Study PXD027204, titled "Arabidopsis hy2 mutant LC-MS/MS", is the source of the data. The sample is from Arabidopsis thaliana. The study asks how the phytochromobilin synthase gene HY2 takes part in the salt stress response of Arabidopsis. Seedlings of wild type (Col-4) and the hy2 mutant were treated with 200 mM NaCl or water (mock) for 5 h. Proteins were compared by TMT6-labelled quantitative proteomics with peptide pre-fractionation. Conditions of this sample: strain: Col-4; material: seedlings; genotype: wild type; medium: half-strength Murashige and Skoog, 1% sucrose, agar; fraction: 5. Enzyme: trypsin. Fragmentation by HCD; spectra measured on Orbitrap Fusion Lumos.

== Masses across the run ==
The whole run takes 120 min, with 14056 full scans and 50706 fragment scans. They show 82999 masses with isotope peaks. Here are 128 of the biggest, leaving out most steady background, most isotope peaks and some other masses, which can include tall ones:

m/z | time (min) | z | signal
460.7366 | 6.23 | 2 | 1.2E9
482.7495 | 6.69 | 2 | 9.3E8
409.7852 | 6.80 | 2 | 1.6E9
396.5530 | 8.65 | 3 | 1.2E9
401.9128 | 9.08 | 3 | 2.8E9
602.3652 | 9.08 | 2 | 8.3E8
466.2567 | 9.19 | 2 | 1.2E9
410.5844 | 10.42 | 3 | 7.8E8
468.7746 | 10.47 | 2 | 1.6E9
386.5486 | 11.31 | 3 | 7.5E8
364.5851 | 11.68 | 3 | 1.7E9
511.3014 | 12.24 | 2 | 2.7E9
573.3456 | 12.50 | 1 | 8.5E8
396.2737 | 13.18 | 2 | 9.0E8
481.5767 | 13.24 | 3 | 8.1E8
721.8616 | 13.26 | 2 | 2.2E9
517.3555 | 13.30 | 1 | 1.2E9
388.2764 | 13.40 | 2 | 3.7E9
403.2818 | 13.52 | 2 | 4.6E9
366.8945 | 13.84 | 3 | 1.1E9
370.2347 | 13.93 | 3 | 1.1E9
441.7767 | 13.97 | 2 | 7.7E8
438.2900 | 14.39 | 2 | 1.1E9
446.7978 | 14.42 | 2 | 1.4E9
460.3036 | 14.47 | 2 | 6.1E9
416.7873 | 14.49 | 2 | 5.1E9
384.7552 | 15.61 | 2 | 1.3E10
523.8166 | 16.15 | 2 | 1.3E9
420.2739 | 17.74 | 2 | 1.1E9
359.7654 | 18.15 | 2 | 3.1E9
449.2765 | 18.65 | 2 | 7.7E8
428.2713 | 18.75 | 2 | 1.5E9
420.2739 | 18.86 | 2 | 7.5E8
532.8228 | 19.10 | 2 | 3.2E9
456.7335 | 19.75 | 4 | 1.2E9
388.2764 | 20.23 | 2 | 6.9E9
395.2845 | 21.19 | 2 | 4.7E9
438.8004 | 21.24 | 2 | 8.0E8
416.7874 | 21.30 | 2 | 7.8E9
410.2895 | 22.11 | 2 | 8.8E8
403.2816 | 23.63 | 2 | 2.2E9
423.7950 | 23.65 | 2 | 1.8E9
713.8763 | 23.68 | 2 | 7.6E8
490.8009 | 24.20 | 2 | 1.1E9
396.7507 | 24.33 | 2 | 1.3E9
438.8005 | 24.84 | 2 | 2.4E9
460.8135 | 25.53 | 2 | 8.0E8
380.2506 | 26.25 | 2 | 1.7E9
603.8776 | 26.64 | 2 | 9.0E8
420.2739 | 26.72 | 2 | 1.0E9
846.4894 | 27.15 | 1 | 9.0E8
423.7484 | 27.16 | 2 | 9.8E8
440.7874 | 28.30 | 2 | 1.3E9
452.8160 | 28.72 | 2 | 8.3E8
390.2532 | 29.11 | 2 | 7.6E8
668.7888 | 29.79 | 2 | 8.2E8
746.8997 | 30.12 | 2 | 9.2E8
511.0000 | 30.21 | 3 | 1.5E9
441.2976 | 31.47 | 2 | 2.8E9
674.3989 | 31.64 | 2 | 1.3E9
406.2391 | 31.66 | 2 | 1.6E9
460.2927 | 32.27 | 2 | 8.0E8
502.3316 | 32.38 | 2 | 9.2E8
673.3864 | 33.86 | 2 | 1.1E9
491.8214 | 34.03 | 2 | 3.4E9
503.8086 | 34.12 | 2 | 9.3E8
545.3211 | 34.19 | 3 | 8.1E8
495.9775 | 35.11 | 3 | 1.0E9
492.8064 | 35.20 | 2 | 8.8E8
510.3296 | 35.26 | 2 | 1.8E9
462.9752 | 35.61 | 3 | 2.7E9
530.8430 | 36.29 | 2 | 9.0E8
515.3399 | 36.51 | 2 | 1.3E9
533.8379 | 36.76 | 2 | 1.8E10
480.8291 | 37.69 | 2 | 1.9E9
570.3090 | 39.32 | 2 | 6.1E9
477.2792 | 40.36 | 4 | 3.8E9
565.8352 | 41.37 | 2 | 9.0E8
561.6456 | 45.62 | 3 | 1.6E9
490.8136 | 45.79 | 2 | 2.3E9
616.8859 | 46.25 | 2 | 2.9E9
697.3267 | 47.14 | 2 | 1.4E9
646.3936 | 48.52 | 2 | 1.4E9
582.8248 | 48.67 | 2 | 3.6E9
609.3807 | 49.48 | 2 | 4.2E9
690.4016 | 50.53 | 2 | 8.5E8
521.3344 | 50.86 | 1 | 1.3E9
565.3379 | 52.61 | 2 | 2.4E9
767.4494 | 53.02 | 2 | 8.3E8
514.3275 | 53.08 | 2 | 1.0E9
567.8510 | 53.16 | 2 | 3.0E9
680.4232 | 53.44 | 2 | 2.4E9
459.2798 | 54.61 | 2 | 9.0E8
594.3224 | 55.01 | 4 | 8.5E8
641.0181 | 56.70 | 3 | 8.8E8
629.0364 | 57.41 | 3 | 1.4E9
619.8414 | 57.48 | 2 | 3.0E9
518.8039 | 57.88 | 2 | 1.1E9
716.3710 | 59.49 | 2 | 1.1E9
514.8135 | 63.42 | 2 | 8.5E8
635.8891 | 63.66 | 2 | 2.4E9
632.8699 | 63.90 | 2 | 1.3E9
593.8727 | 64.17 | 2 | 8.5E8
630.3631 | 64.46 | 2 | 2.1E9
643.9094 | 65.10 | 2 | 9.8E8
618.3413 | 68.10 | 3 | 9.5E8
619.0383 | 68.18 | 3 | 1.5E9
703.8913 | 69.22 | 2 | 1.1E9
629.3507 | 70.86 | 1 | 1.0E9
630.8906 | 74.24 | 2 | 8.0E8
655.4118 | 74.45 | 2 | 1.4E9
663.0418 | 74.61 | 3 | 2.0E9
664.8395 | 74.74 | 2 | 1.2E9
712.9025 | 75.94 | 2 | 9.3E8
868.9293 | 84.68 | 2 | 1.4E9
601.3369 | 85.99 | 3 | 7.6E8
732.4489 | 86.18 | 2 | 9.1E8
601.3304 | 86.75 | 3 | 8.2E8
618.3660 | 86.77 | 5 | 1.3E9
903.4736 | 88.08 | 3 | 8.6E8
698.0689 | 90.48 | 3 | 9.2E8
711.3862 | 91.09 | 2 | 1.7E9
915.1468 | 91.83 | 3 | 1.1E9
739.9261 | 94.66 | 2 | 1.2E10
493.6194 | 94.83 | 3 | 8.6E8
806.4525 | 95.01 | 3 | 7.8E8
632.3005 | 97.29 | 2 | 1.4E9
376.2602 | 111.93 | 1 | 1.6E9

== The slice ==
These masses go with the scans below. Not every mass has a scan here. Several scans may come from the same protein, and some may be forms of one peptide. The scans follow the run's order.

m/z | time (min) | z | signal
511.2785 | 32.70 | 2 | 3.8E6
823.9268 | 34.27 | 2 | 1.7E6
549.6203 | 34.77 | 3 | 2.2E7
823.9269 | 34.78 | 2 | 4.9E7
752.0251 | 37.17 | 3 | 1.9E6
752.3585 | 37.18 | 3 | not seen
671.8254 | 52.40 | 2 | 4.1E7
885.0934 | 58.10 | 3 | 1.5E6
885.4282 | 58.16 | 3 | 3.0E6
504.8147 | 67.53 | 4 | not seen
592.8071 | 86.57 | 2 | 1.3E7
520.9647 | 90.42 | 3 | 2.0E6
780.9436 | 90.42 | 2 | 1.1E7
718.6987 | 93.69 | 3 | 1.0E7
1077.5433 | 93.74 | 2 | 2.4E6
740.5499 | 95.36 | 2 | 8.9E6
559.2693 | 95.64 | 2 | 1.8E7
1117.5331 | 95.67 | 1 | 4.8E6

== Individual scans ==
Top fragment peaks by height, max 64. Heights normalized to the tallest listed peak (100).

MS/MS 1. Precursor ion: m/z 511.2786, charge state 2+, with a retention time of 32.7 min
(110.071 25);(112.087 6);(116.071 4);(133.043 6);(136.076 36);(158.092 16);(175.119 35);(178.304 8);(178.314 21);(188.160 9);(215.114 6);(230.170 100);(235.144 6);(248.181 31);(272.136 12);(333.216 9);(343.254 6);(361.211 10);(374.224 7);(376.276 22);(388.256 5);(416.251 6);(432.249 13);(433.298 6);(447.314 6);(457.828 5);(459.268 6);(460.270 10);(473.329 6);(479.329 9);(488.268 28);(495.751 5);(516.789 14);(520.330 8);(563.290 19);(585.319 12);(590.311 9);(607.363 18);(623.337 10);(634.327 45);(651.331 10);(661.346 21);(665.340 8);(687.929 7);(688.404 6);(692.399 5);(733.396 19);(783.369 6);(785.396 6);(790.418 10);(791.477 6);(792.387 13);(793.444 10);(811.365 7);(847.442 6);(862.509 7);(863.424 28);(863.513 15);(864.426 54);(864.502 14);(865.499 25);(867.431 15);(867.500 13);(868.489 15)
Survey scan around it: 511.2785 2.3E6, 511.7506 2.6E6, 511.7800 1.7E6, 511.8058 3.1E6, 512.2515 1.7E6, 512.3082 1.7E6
Rank 1: [+229.1629]-MAMAVGGR
Certainty: high, 99%
Also possible: n/a
Protein: Heat shock protein 90-5, chloroplastic (HSP90-5, Q9SIF2)
Fragment annotation: 175.119: y1; 459.268: y5; 590.311: y6; 661.346: y7; 361.211: b1; 432.249: b2; 563.290: b3; 634.327: b4; 733.396: b5; 790.418: b6; 847.442: b7; 158.092: y1-NH3; 215.114: y2-NH3; 272.136: y3-NH3; 333.216: a1; 112.087: immonium R-NH3; 230.170: whole tag

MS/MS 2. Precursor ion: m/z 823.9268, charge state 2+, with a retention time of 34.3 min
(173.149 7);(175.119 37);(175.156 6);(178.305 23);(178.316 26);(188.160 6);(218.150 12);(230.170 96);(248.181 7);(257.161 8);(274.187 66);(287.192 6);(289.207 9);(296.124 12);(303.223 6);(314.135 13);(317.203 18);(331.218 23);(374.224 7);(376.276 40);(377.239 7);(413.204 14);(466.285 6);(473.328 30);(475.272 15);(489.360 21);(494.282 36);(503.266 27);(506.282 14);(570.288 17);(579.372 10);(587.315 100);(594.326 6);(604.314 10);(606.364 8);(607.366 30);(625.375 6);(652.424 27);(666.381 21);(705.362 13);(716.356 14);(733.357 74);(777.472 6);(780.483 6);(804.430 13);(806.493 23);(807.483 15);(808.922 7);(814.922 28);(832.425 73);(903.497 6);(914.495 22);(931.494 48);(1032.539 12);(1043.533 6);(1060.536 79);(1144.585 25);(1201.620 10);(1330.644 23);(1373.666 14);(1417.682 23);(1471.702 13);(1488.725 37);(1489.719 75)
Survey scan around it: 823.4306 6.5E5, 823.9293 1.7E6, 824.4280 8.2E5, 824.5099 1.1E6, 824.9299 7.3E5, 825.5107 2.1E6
Rank 1: [+229.1629]-SGETEVVEPSEVR
Certainty: high, 99%
Also possible: n/a
Protein: Heat shock protein 90-5, chloroplastic (HSP90-5, Q9SIF2)
Fragment annotation: 175.119: y1; 274.187: y2; 587.315: y5; 716.356: y6; 914.495: y8; 1043.533: y9; 1144.585: y10; 1330.644: y12; 317.203: b1; 374.224: b2; 503.266: b3; 604.314: b4; 733.357: b5; 832.425: b6; 931.494: b7; 1060.536: b8; 1373.666: b11; 257.161: y2-NH3; 570.288: y5-NH3; 289.207: a1; 475.272: a3; 705.362: a5; 804.430: a6; 903.497: a7; 1032.539: a8; 814.922: parent-H2O²⁺; 296.124: internal-EPS-H2O; 314.135: internal-EPS; 413.204: internal-VEPS; 230.170: whole tag

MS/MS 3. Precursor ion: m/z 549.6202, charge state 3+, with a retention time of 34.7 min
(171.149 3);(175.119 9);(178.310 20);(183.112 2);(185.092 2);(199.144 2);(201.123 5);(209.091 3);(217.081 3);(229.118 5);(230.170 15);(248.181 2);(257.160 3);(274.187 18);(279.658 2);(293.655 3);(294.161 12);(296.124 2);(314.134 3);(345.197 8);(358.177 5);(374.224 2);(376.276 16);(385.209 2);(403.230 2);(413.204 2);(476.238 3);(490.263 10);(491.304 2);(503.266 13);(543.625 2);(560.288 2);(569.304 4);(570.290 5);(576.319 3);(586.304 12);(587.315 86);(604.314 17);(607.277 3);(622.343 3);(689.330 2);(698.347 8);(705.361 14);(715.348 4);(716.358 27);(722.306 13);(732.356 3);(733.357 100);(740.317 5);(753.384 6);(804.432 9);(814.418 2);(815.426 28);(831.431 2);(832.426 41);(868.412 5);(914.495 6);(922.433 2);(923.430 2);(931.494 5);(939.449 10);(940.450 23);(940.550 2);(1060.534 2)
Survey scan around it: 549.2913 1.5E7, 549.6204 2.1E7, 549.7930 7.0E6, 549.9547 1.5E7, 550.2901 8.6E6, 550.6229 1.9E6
Same neutral mass as scan 2, in a different charge state and at about the same time. The peaks in common include scan 2's b6, b7, b8, y1, y2, y5, y6 and y8.
Rank 1: [+229.1629]-SGETEVVEPSEVR
Certainty: high, 99%
Also possible: n/a
Protein: Heat shock protein 90-5, chloroplastic (HSP90-5, Q9SIF2)
Fragment annotation: 175.119: y1; 274.187: y2; 403.230: y3; 490.263: y4; 587.315: y5; 294.161: y5²⁺; 716.358: y6; 815.426: y7; 914.495: y8; 374.224: b2; 503.266: b3; 604.314: b4; 733.357: b5; 832.426: b6; 931.494: b7; 1060.534: b8; 257.160: y2-NH3; 569.304: y5-H2O; 570.290: y5-NH3; 698.347: y6-H2O; 586.304: b4-H2O; 715.348: b5-H2O; 814.418: b6-H2O; 576.319: a4; 705.361: a5; 804.432: a6; 171.149: internal-VV-CO; 185.092: internal-PS; 199.144: internal-VV; 201.123: internal-EV-CO; 217.081: internal-SE; 229.118: internal-EV; 296.124: internal-EPS-H2O; 314.134: internal-EPS; 413.204: internal-VEPS; 230.170: whole tag

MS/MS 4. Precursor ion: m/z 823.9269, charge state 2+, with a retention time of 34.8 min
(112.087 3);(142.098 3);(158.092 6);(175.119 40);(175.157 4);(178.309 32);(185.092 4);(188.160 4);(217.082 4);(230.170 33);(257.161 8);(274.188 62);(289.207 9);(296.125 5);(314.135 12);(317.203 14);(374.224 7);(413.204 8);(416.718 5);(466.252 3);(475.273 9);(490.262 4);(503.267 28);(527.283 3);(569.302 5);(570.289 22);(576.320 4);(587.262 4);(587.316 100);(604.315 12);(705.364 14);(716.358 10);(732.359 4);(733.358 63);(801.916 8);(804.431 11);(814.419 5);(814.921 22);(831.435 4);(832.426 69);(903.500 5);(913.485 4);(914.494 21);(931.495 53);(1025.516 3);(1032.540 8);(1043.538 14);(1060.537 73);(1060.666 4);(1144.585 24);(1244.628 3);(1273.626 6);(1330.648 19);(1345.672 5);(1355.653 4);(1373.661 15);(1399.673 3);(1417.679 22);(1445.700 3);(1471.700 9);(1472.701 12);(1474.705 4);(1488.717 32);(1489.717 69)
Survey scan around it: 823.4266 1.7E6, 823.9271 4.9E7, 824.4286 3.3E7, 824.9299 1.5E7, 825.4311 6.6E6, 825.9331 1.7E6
The same precursor as scan 2. Shared peaks include scan 2's y1, y2, y5, y6, y8, y9, y10 and y12.
Rank 1: [+229.1629]-SGETEVVEPSEVR
Certainty: high, 99%
Also possible: n/a
Protein: Heat shock protein 90-5, chloroplastic (HSP90-5, Q9SIF2)
Fragment annotation: 175.119: y1; 274.188: y2; 490.262: y4; 587.316: y5; 716.358: y6; 914.494: y8; 1043.538: y9; 1144.585: y10; 1273.626: y11; 1330.648: y12; 317.203: b1; 374.224: b2; 503.267: b3; 604.315: b4; 733.358: b5; 832.426: b6; 931.495: b7; 1060.537: b8; 1244.628: b10; 1373.661: b11; 158.092: y1-NH3; 257.161: y2-NH3; 569.302: y5-H2O; 570.289: y5-NH3; 814.419: b6-H2O; 913.485: b7-H2O; 1355.653: b11-H2O; 289.207: a1; 475.273: a3; 576.320: a4; 705.364: a5; 804.431: a6; 903.500: a7; 1032.540: a8; 1345.672: a11; 814.921: parent-H2O²⁺; 185.092: internal-PS; 217.082: internal-SE; 296.125: internal-EPS-H2O; 314.135: internal-EPS; 413.204: internal-VEPS; 112.087: immonium R-NH3; 230.170: whole tag

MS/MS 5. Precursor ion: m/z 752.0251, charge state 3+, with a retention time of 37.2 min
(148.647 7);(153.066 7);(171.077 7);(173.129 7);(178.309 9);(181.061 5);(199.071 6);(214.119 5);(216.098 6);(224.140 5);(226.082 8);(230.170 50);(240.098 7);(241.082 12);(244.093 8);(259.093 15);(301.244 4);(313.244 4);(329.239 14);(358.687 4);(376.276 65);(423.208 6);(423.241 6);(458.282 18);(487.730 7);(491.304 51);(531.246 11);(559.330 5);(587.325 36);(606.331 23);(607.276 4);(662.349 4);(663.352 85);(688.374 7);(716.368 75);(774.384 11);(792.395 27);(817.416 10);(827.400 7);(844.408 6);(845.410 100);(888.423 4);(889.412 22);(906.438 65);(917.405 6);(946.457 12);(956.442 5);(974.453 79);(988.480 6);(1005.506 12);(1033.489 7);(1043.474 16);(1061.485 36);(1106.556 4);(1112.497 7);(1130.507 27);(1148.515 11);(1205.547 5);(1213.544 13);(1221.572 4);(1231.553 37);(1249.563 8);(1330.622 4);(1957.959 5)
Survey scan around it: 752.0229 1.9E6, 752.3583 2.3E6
Rank 1: [+229.1629]-VEEEEESSTVNEGDDK[+229.1629]
Certainty: high, 99%
Also possible: n/a
Protein: Heat shock protein 90-5, chloroplastic (HSP90-5, Q9SIF2)
Fragment annotation: 376.276: y1; 491.304: y2; 606.331: y3; 663.352: y4; 792.395: y5; 906.438: y6; 1005.506: y7; 1106.556: y8; 329.239: b1; 458.282: b2; 587.325: b3; 716.368: b4; 845.410: b5; 974.453: b6; 1061.485: b7; 1148.515: b8; 1249.563: b9; 774.384: y5-H2O; 888.423: y6-H2O; 889.412: y6-NH3; 988.480: y7-NH3; 827.400: b5-H2O; 956.442: b6-H2O; 1043.474: b7-H2O; 1130.507: b8-H2O; 1231.553: b9-H2O; 1330.622: b10-H2O; 301.244: a1; 559.330: a3; 688.374: a4; 817.416: a5; 946.457: a6; 1033.489: a7; 1221.572: a9; 214.119: internal-VN; 216.098: internal-NE-CO; 226.082: internal-NE-H2O; 241.082: internal-EE-H2O; 244.093: internal-NE; 259.093: internal-EE; 230.170: whole tag

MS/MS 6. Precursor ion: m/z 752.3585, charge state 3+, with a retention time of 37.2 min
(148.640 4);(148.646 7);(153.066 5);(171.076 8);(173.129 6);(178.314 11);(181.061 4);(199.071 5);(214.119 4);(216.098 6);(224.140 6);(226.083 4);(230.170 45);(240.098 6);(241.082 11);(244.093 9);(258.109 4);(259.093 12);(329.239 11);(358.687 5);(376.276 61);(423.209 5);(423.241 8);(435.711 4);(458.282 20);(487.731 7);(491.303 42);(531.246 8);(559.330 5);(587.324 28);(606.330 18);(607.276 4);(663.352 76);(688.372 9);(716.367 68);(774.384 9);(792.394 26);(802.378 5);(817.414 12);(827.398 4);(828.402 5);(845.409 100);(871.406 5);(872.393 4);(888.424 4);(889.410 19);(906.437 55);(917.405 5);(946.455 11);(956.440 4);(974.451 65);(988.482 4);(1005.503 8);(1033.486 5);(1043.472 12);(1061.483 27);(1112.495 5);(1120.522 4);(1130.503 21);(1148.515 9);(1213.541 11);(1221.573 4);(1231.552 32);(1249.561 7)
Rank 1: [+229.1629]-VEEEEESSTVNEGDDK[+229.1629] selected as M+1
Certainty: high, 99%
Also possible: n/a
Protein: Heat shock protein 90-5, chloroplastic (HSP90-5, Q9SIF2)
Fragment annotation: 376.276: y1; 491.303: y2; 606.330: y3; 663.352: y4; 792.394: y5; 906.437: y6; 1005.503: y7; 329.239: b1; 458.282: b2; 587.324: b3; 716.367: b4; 845.409: b5; 974.451: b6; 1061.483: b7; 1148.515: b8; 1249.561: b9; 774.384: y5-H2O; 888.424: y6-H2O; 889.410: y6-NH3; 988.482: y7-NH3; 827.398: b5-H2O; 956.440: b6-H2O; 1043.472: b7-H2O; 1130.503: b8-H2O; 1231.552: b9-H2O; 559.330: a3; 688.372: a4; 817.414: a5; 946.455: a6; 1033.486: a7; 1120.522: a8; 1221.573: a9; 214.119: internal-VN; 216.098: internal-NE-CO; 226.083: internal-NE-H2O; 241.082: internal-EE-H2O; 244.093: internal-NE; 259.093: internal-EE; 230.170: whole tag; 828.402: b5-H2O M+1

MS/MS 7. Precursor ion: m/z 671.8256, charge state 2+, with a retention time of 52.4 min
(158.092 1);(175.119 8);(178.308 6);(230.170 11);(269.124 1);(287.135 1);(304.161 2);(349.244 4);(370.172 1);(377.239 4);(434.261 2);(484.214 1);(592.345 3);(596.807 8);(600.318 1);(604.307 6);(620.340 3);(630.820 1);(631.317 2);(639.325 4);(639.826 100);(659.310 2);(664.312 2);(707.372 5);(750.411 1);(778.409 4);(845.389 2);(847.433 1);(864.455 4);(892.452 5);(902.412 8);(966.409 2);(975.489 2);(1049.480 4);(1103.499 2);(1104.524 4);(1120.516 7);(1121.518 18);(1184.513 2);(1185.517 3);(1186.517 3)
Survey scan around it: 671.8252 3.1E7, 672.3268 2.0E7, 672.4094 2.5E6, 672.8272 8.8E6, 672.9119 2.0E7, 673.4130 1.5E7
Rank 1: [+229.1629]-FGWSANM[+15.9949]ER
Certainty: high, 99%
Also possible: n/a
Protein: Heat shock protein 90-5, chloroplastic (HSP90-5, Q9SIF2) (or a close relative)
Fragment annotation: 175.119: y1; 304.161: y2; 966.409: y8; 377.239: b1; 434.261: b2; 620.340: b3; 707.372: b4; 778.409: b5; 892.452: b6; 158.092: y1-NH3; 287.135: y2-NH3; 659.310: y6-CH4SO; 845.389: y7-CH4SO; 902.412: y8-CH4SO; 975.489: b7-CH4SO; 349.244: a1; 592.345: a3; 750.411: a5; 864.455: a6; 639.826: parent-CH4SO²⁺; 230.170: whole tag

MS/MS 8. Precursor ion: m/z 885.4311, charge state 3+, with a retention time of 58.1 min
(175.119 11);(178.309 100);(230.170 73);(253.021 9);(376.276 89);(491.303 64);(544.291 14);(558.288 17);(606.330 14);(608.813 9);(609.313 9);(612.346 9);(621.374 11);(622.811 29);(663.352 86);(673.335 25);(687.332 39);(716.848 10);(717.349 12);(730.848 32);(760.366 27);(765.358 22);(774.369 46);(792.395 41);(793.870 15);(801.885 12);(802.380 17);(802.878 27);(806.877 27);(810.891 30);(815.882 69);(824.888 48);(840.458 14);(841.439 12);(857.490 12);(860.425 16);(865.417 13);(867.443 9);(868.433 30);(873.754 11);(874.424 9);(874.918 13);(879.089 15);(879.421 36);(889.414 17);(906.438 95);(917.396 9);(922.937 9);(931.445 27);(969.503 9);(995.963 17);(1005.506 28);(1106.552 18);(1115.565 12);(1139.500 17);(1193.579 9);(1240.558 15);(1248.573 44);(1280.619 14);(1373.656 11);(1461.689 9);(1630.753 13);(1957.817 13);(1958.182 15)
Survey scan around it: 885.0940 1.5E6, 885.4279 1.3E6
Rank 1: [+229.1629]-WGRVEEEEESSTVNEGDDK[+229.1629] selected as M+1
Certainty: high, 99%
Also possible: n/a
Protein: Heat shock protein 90-5, chloroplastic (HSP90-5, Q9SIF2)
Fragment annotation: 376.276: y1; 491.303: y2; 606.330: y3; 663.352: y4; 792.395: y5; 906.438: y6; 1005.506: y7; 1106.552: y8; 1193.579: y9; 1280.619: y10; 857.490: b5; 1115.565: b7; 558.288: b7²⁺; 622.811: b8²⁺; 1373.656: b9; 687.332: b9²⁺; 730.848: b10²⁺; 774.369: b11²⁺; 824.888: b12²⁺; 874.424: b13²⁺; 931.445: b14²⁺; 995.963: b15²⁺; 1139.500: b18²⁺; 889.414: y6-NH3; 612.346: b3-NH3; 840.458: b5-NH3; 969.503: b6-NH3; 765.358: b11-H2O²⁺; 1630.753: b12-H2O; 815.882: b12-H2O²⁺; 865.417: b13-H2O²⁺; 922.937: b14-NH3²⁺; 879.089: parent-H2O³⁺; 879.421: parent-NH3³⁺; 230.170: whole tag; 874.918: b13²⁺ M+1

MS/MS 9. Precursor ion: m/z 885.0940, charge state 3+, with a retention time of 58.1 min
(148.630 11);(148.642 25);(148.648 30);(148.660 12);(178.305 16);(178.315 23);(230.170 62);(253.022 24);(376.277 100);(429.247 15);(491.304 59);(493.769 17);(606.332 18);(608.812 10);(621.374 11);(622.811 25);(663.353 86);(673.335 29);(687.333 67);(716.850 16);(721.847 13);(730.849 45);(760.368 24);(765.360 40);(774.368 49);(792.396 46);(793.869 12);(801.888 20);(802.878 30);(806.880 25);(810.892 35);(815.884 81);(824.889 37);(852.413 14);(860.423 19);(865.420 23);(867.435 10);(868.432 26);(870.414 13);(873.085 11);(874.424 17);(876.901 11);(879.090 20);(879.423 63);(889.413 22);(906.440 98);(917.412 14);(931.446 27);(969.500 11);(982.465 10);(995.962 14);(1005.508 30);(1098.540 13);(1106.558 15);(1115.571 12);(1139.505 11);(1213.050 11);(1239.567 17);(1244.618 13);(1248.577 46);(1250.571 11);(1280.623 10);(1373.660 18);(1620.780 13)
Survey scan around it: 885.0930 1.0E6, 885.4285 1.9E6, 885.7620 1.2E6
Compared with scan 5, the neutral mass is about 399.21 Da heavier. The peaks in common include scan 5's y1, y2, y3, y4, y5, y6, y7 and y8. Shifted by that mass: scan 5's b4 to 1115.571 (b7 here), b5 to 1244.618 (b8 here), b6 to 1373.660 (b9 here).
Rank 1: [+229.1629]-WGRVEEEEESSTVNEGDDK[+229.1629]
Certainty: high, 99%
Also possible: n/a
Protein: Heat shock protein 90-5, chloroplastic (HSP90-5, Q9SIF2)
Fragment annotation: 376.277: y1; 491.304: y2; 606.332: y3; 663.353: y4; 792.396: y5; 906.440: y6; 1005.508: y7; 1106.558: y8; 1280.623: y10; 429.247: b5²⁺; 493.769: b6²⁺; 1115.571: b7; 1244.618: b8; 622.811: b8²⁺; 1373.660: b9; 687.333: b9²⁺; 730.849: b10²⁺; 774.368: b11²⁺; 824.889: b12²⁺; 874.424: b13²⁺; 931.446: b14²⁺; 995.962: b15²⁺; 1139.505: b18²⁺; 889.413: y6-NH3; 969.500: b6-NH3; 1098.540: b7-NH3; 721.847: b10-H2O²⁺; 765.360: b11-H2O²⁺; 815.884: b12-H2O²⁺; 865.420: b13-H2O²⁺; 879.090: parent-H2O³⁺; 879.423: parent-NH3³⁺; 230.170: whole tag

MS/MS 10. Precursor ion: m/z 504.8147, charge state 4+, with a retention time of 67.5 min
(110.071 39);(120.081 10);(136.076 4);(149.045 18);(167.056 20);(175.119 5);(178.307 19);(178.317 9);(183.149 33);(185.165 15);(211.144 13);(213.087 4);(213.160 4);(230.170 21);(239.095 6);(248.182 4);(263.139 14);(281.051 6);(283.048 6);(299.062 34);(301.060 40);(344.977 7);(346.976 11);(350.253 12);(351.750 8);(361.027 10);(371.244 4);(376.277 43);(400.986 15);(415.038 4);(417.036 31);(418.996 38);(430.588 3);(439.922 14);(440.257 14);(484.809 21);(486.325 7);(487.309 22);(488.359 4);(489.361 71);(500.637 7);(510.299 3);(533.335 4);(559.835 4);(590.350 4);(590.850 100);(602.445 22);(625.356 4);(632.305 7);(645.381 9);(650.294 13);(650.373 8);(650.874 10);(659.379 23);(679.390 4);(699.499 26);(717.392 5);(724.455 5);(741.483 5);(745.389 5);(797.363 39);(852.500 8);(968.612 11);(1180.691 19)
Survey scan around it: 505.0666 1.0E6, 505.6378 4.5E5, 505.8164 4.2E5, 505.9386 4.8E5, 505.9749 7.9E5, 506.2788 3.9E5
Rank 1: [+229.1629]-RILEINPDHPIIK[+229.1629]
Certainty: high, 99%
Also possible: n/a
Protein: Heat shock protein 90-5, chloroplastic (HSP90-5, Q9SIF2)
Fragment annotation: 376.277: y1; 489.361: y2; 602.445: y3; 699.499: y4; 350.253: y4²⁺; 741.483: b4; 371.244: b4²⁺; 968.612: b6; 484.809: b6²⁺; 533.335: b7²⁺; 1180.691: b8; 590.850: b8²⁺; 659.379: b9²⁺; 439.922: b9³⁺; 724.455: b4-NH3; 650.373: b9-H2O²⁺; 183.149: internal-PI-CO; 211.144: internal-PI; 213.087: internal-PD; 110.071: immonium H; 230.170: whole tag; 440.257: b9³⁺ M+1; 650.874: b9-H2O²⁺ M+1

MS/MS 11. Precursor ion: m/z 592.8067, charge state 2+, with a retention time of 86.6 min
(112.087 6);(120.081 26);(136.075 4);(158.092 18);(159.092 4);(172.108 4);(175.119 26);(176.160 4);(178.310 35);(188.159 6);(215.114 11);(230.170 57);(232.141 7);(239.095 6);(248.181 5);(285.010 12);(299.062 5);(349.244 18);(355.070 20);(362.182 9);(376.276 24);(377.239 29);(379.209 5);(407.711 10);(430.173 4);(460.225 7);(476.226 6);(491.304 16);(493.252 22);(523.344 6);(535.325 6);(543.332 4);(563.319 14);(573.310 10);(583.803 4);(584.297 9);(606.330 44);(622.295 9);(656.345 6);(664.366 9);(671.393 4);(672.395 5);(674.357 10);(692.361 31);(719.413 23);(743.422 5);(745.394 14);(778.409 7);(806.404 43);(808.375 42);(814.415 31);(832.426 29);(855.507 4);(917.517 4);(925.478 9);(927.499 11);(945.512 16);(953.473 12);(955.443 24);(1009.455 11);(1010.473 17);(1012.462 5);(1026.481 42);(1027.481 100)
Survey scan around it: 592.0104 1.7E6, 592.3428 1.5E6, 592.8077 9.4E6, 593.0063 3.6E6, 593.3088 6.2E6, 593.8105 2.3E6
Rank 1: [+229.1629]-FWENFGR
Certainty: high, 99%
Also possible: n/a
Protein: Heat shock protein 90-5, chloroplastic (HSP90-5, Q9SIF2)
Fragment annotation: 175.119: y1; 232.141: y2; 379.209: y3; 493.252: y4; 622.295: y5; 808.375: y6; 377.239: b1; 563.319: b2; 692.361: b3; 806.404: b4; 953.473: b5; 158.092: y1-NH3; 215.114: y2-NH3; 362.182: y3-NH3; 476.226: y4-NH3; 674.357: b3-H2O; 349.244: a1; 535.325: a2; 664.366: a3; 778.409: a4; 925.478: a5; 583.803: parent-H2O²⁺; 584.297: parent-NH3²⁺; 430.173: internal-WEN; 112.087: immonium R-NH3; 120.081: immonium F; 159.092: immonium W; 230.170: whole tag

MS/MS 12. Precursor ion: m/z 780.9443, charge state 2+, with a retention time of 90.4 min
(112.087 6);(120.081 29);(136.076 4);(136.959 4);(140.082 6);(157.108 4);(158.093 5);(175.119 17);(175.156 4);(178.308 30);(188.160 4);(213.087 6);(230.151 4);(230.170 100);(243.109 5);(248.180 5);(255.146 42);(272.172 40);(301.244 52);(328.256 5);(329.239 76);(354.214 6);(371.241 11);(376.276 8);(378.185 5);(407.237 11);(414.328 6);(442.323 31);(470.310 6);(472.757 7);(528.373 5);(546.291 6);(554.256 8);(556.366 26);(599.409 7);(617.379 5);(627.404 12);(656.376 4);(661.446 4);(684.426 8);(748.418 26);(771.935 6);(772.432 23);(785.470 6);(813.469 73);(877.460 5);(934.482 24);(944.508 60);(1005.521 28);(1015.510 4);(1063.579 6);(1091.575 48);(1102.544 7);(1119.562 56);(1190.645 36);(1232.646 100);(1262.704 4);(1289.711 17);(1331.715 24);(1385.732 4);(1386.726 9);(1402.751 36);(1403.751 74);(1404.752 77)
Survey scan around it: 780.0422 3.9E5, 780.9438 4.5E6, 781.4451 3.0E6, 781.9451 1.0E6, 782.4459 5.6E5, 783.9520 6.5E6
Rank 1: [+229.1629]-VLNAGEMFVVPR
Certainty: high, 99%
Also possible: n/a
Protein: Germin-like protein subfamily T member 2 (At1g18980, Q9LMC9)
Fragment annotation: 175.119: y1; 272.172: y2; 371.241: y3; 470.310: y4; 617.379: y5; 748.418: y6; 877.460: y7; 934.482: y8; 1005.521: y9; 1119.562: y10; 1232.646: y11; 329.239: b1; 442.323: b2; 556.366: b3; 627.404: b4; 684.426: b5; 813.469: b6; 944.508: b7; 1091.575: b8; 1190.645: b9; 1289.711: b10; 157.108: y1-H2O; 158.093: y1-NH3; 255.146: y2-NH3; 354.214: y3-NH3; 1102.544: y10-NH3; 301.244: a1; 414.328: a2; 528.373: a3; 599.409: a4; 785.470: a6; 1063.579: a8; 771.935: parent-H2O²⁺; 772.432: parent-NH3²⁺; 243.109: internal-NAG; 378.185: internal-MFV; 112.087: immonium R-NH3; 120.081: immonium F; 230.170: whole tag

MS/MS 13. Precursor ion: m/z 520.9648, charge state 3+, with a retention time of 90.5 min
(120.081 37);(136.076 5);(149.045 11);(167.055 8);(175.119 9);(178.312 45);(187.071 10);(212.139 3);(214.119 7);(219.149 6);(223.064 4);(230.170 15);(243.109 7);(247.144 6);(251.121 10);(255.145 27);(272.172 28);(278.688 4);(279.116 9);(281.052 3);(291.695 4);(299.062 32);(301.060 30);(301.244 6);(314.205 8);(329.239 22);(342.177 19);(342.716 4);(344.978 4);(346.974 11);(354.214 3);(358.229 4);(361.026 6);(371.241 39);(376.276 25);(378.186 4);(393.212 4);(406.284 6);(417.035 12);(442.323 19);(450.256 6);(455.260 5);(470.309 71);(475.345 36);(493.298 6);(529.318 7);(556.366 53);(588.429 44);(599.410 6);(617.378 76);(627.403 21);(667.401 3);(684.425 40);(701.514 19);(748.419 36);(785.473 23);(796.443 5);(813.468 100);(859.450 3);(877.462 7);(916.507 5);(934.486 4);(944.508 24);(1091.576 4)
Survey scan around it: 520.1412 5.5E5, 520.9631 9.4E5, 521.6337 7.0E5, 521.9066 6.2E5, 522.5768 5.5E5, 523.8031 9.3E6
The same neutral mass as scan 12, at another charge and at about the same time. Shared peaks include that scan's y1, y2, y3, y4, y5, y6, y7 and y8.
Rank 1: [+229.1629]-VLNAGEMFVVPR
Certainty: high, 99%
Also possible: n/a
Protein: Germin-like protein subfamily T member 2 (At1g18980, Q9LMC9)
Fragment annotation: 175.119: y1; 272.172: y2; 371.241: y3; 470.309: y4; 617.378: y5; 748.419: y6; 877.462: y7; 934.486: y8; 329.239: b1; 442.323: b2; 556.366: b3; 627.403: b4; 684.425: b5; 813.468: b6; 944.508: b7; 1091.576: b8; 255.145: y2-NH3; 354.214: y3-NH3; 859.450: y7-H2O; 667.401: b5-NH3; 796.443: b6-NH3; 301.244: a1; 599.410: a4; 785.473: a6; 187.071: internal-GE; 219.149: internal-FV-CO; 243.109: internal-NAG; 247.144: internal-FV; 251.121: internal-MF-CO; 279.116: internal-MF; 378.186: internal-MFV; 120.081: immonium F; 230.170: whole tag

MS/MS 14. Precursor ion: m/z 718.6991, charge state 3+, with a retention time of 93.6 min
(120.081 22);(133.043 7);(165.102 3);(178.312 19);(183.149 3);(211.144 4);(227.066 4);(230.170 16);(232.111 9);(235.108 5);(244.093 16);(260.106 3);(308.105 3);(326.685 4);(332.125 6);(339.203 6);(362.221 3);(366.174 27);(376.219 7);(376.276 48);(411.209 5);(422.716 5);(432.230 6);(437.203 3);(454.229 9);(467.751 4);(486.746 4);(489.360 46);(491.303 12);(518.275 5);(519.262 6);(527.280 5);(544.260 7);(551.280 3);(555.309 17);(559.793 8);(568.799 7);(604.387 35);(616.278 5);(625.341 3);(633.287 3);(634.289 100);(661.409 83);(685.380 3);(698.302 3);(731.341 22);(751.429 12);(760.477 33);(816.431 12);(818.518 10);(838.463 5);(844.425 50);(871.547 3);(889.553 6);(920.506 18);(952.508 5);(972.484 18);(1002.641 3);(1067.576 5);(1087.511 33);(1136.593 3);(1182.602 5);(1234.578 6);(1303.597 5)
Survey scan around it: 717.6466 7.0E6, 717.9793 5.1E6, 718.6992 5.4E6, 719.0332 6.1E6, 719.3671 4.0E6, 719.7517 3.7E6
Rank 1: [+229.1629]-SDSDPLQDFC[+57.0215]VGDLK[+229.1629]
Certainty: high, 99%
Also possible: n/a
Protein: Germin-like protein subfamily T member 2 (At1g18980, Q9LMC9) (or a close relative)
Fragment annotation: 376.276: y1; 489.360: y2; 604.387: y3; 661.409: y4; 760.477: y5; 920.506: y6; 1067.576: y7; 1182.602: y8; 432.230: b2; 519.262: b3; 634.289: b4; 731.341: b5; 844.425: b6; 972.484: b7; 1087.511: b8; 1234.578: b9; 616.278: b4-H2O; 816.431: a6; 183.149: internal-PL-CO; 211.144: internal-PL; 232.111: internal-C[+57.0215]V-CO; 244.093: internal-QD; 260.106: internal-C[+57.0215]V; 308.105: internal-FC[+57.0215]; 339.203: internal-PLQ; 454.229: internal-DPLQ; 120.081: immonium F; 133.043: immonium C(cam); 230.170: whole tag

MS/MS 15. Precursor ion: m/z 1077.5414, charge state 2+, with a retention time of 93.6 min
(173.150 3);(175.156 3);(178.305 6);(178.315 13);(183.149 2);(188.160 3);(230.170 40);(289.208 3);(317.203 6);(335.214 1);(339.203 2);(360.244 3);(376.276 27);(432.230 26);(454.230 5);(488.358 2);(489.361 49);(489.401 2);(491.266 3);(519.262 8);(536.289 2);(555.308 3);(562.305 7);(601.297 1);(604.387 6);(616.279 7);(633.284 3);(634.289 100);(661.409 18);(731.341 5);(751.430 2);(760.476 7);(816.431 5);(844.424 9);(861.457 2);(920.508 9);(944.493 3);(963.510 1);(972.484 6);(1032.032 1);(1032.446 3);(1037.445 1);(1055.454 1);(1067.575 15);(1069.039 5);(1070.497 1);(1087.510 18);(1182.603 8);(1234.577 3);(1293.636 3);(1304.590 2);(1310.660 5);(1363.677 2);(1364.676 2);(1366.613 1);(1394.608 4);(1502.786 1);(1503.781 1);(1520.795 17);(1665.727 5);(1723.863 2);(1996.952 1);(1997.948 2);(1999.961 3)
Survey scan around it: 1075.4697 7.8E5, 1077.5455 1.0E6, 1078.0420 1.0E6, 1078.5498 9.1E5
Same neutral mass as scan 14, in a different charge state and at about the same time. Recurring here: that scan's y1, y2, y3, y4, y5, y6, y7 and y8.
Rank 1: [+229.1629]-SDSDPLQDFC[+57.0215]VGDLK[+229.1629]
Certainty: high, 99%
Also possible: n/a
Protein: Germin-like protein subfamily T member 2 (At1g18980, Q9LMC9) (or a close relative)
Fragment annotation: 376.276: y1; 489.361: y2; 604.387: y3; 661.409: y4; 760.476: y5; 920.508: y6; 1067.575: y7; 1182.603: y8; 1310.660: y9; 1520.795: y11; 317.203: b1; 432.230: b2; 519.262: b3; 634.289: b4; 731.341: b5; 844.424: b6; 972.484: b7; 1087.510: b8; 1234.577: b9; 1394.608: b10; 1665.727: b13; 1293.636: y9-NH3; 1502.786: y11-H2O; 1503.781: y11-NH3; 616.279: b4-H2O; 289.208: a1; 491.266: a3; 816.431: a6; 944.493: a7; 1366.613: a10; 1069.039: parent-NH3²⁺; 339.203: internal-PLQ; 454.230: internal-DPLQ; 601.297: internal-PLQDF; 230.170: whole tag

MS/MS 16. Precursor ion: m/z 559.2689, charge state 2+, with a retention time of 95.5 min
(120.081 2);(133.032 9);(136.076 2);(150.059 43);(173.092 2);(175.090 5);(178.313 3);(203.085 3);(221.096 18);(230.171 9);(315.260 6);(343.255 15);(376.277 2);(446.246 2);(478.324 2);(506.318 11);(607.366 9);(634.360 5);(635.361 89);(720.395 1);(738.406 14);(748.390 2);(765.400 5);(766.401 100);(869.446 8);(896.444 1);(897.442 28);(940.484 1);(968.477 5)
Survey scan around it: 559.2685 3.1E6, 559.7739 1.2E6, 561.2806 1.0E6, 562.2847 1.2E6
Rank 1: [+229.1629]-IYEMMAM
Certainty: high, 99%
Also possible: n/a
Protein: Heat shock protein 90-5, chloroplastic (HSP90-5, Q9SIF2)
Fragment annotation: 150.059: y1; 221.096: y2; 343.255: b1; 506.318: b2; 635.361: b3; 766.401: b4; 897.442: b5; 968.477: b6; 203.085: y2-H2O; 748.390: b4-H2O; 315.260: a1; 478.324: a2; 607.366: a3; 738.406: a4; 869.446: a5; 940.484: a6; 136.076: immonium Y; 230.171: whole tag

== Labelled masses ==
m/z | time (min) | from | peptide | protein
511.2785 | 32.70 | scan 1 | [+229.1629]-MAMAVGGR | HSP90-5
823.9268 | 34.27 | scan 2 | [+229.1629]-SGETEVVEPSEVR | HSP90-5
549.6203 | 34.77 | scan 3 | [+229.1629]-SGETEVVEPSEVR | HSP90-5
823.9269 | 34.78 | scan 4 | [+229.1629]-SGETEVVEPSEVR | HSP90-5
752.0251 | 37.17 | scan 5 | [+229.1629]-VEEEEESSTVNEGDDK[+229.1629] | HSP90-5
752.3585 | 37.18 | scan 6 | [+229.1629]-VEEEEESSTVNEGDDK[+229.1629] selected as M+1 | HSP90-5
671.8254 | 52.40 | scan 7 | [+229.1629]-FGWSANM[+15.9949]ER | HSP90-5 (or a close relative)
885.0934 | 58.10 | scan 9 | [+229.1629]-WGRVEEEEESSTVNEGDDK[+229.1629] | HSP90-5
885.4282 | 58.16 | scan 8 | [+229.1629]-WGRVEEEEESSTVNEGDDK[+229.1629] selected as M+1 | HSP90-5
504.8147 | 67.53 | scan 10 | [+229.1629]-RILEINPDHPIIK[+229.1629] | HSP90-5
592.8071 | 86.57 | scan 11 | [+229.1629]-FWENFGR | HSP90-5
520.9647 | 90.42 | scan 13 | [+229.1629]-VLNAGEMFVVPR | At1g18980
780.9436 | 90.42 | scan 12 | [+229.1629]-VLNAGEMFVVPR | At1g18980
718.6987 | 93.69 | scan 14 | [+229.1629]-SDSDPLQDFC[+57.0215]VGDLK[+229.1629] | At1g18980 (or a close relative)
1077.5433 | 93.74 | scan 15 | [+229.1629]-SDSDPLQDFC[+57.0215]VGDLK[+229.1629] | At1g18980 (or a close relative)
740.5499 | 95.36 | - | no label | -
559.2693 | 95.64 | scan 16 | [+229.1629]-IYEMMAM | HSP90-5
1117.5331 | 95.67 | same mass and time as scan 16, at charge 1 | [+229.1629]-IYEMMAM | HSP90-5

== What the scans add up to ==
- Scans 1, 2, 3, 4, 5, 6, 7, 8, 9, 10, 11 and 16: 8 peptides of Heat shock protein 90-5, chloroplastic (HSP90-5, Q9SIF2). These scans cover residues 480-486, 645-653, 673-685 and 729-772 of its 780 residues. 1 of the peptides could also come from a close relative.
- Scans 12, 13, 14 and 15: 2 peptides of Germin-like protein subfamily T member 2 (At1g18980, Q9LMC9). These scans cover residues 28-42 and 143-154 of its 220 residues. 1 of the peptides could also come from a close relative.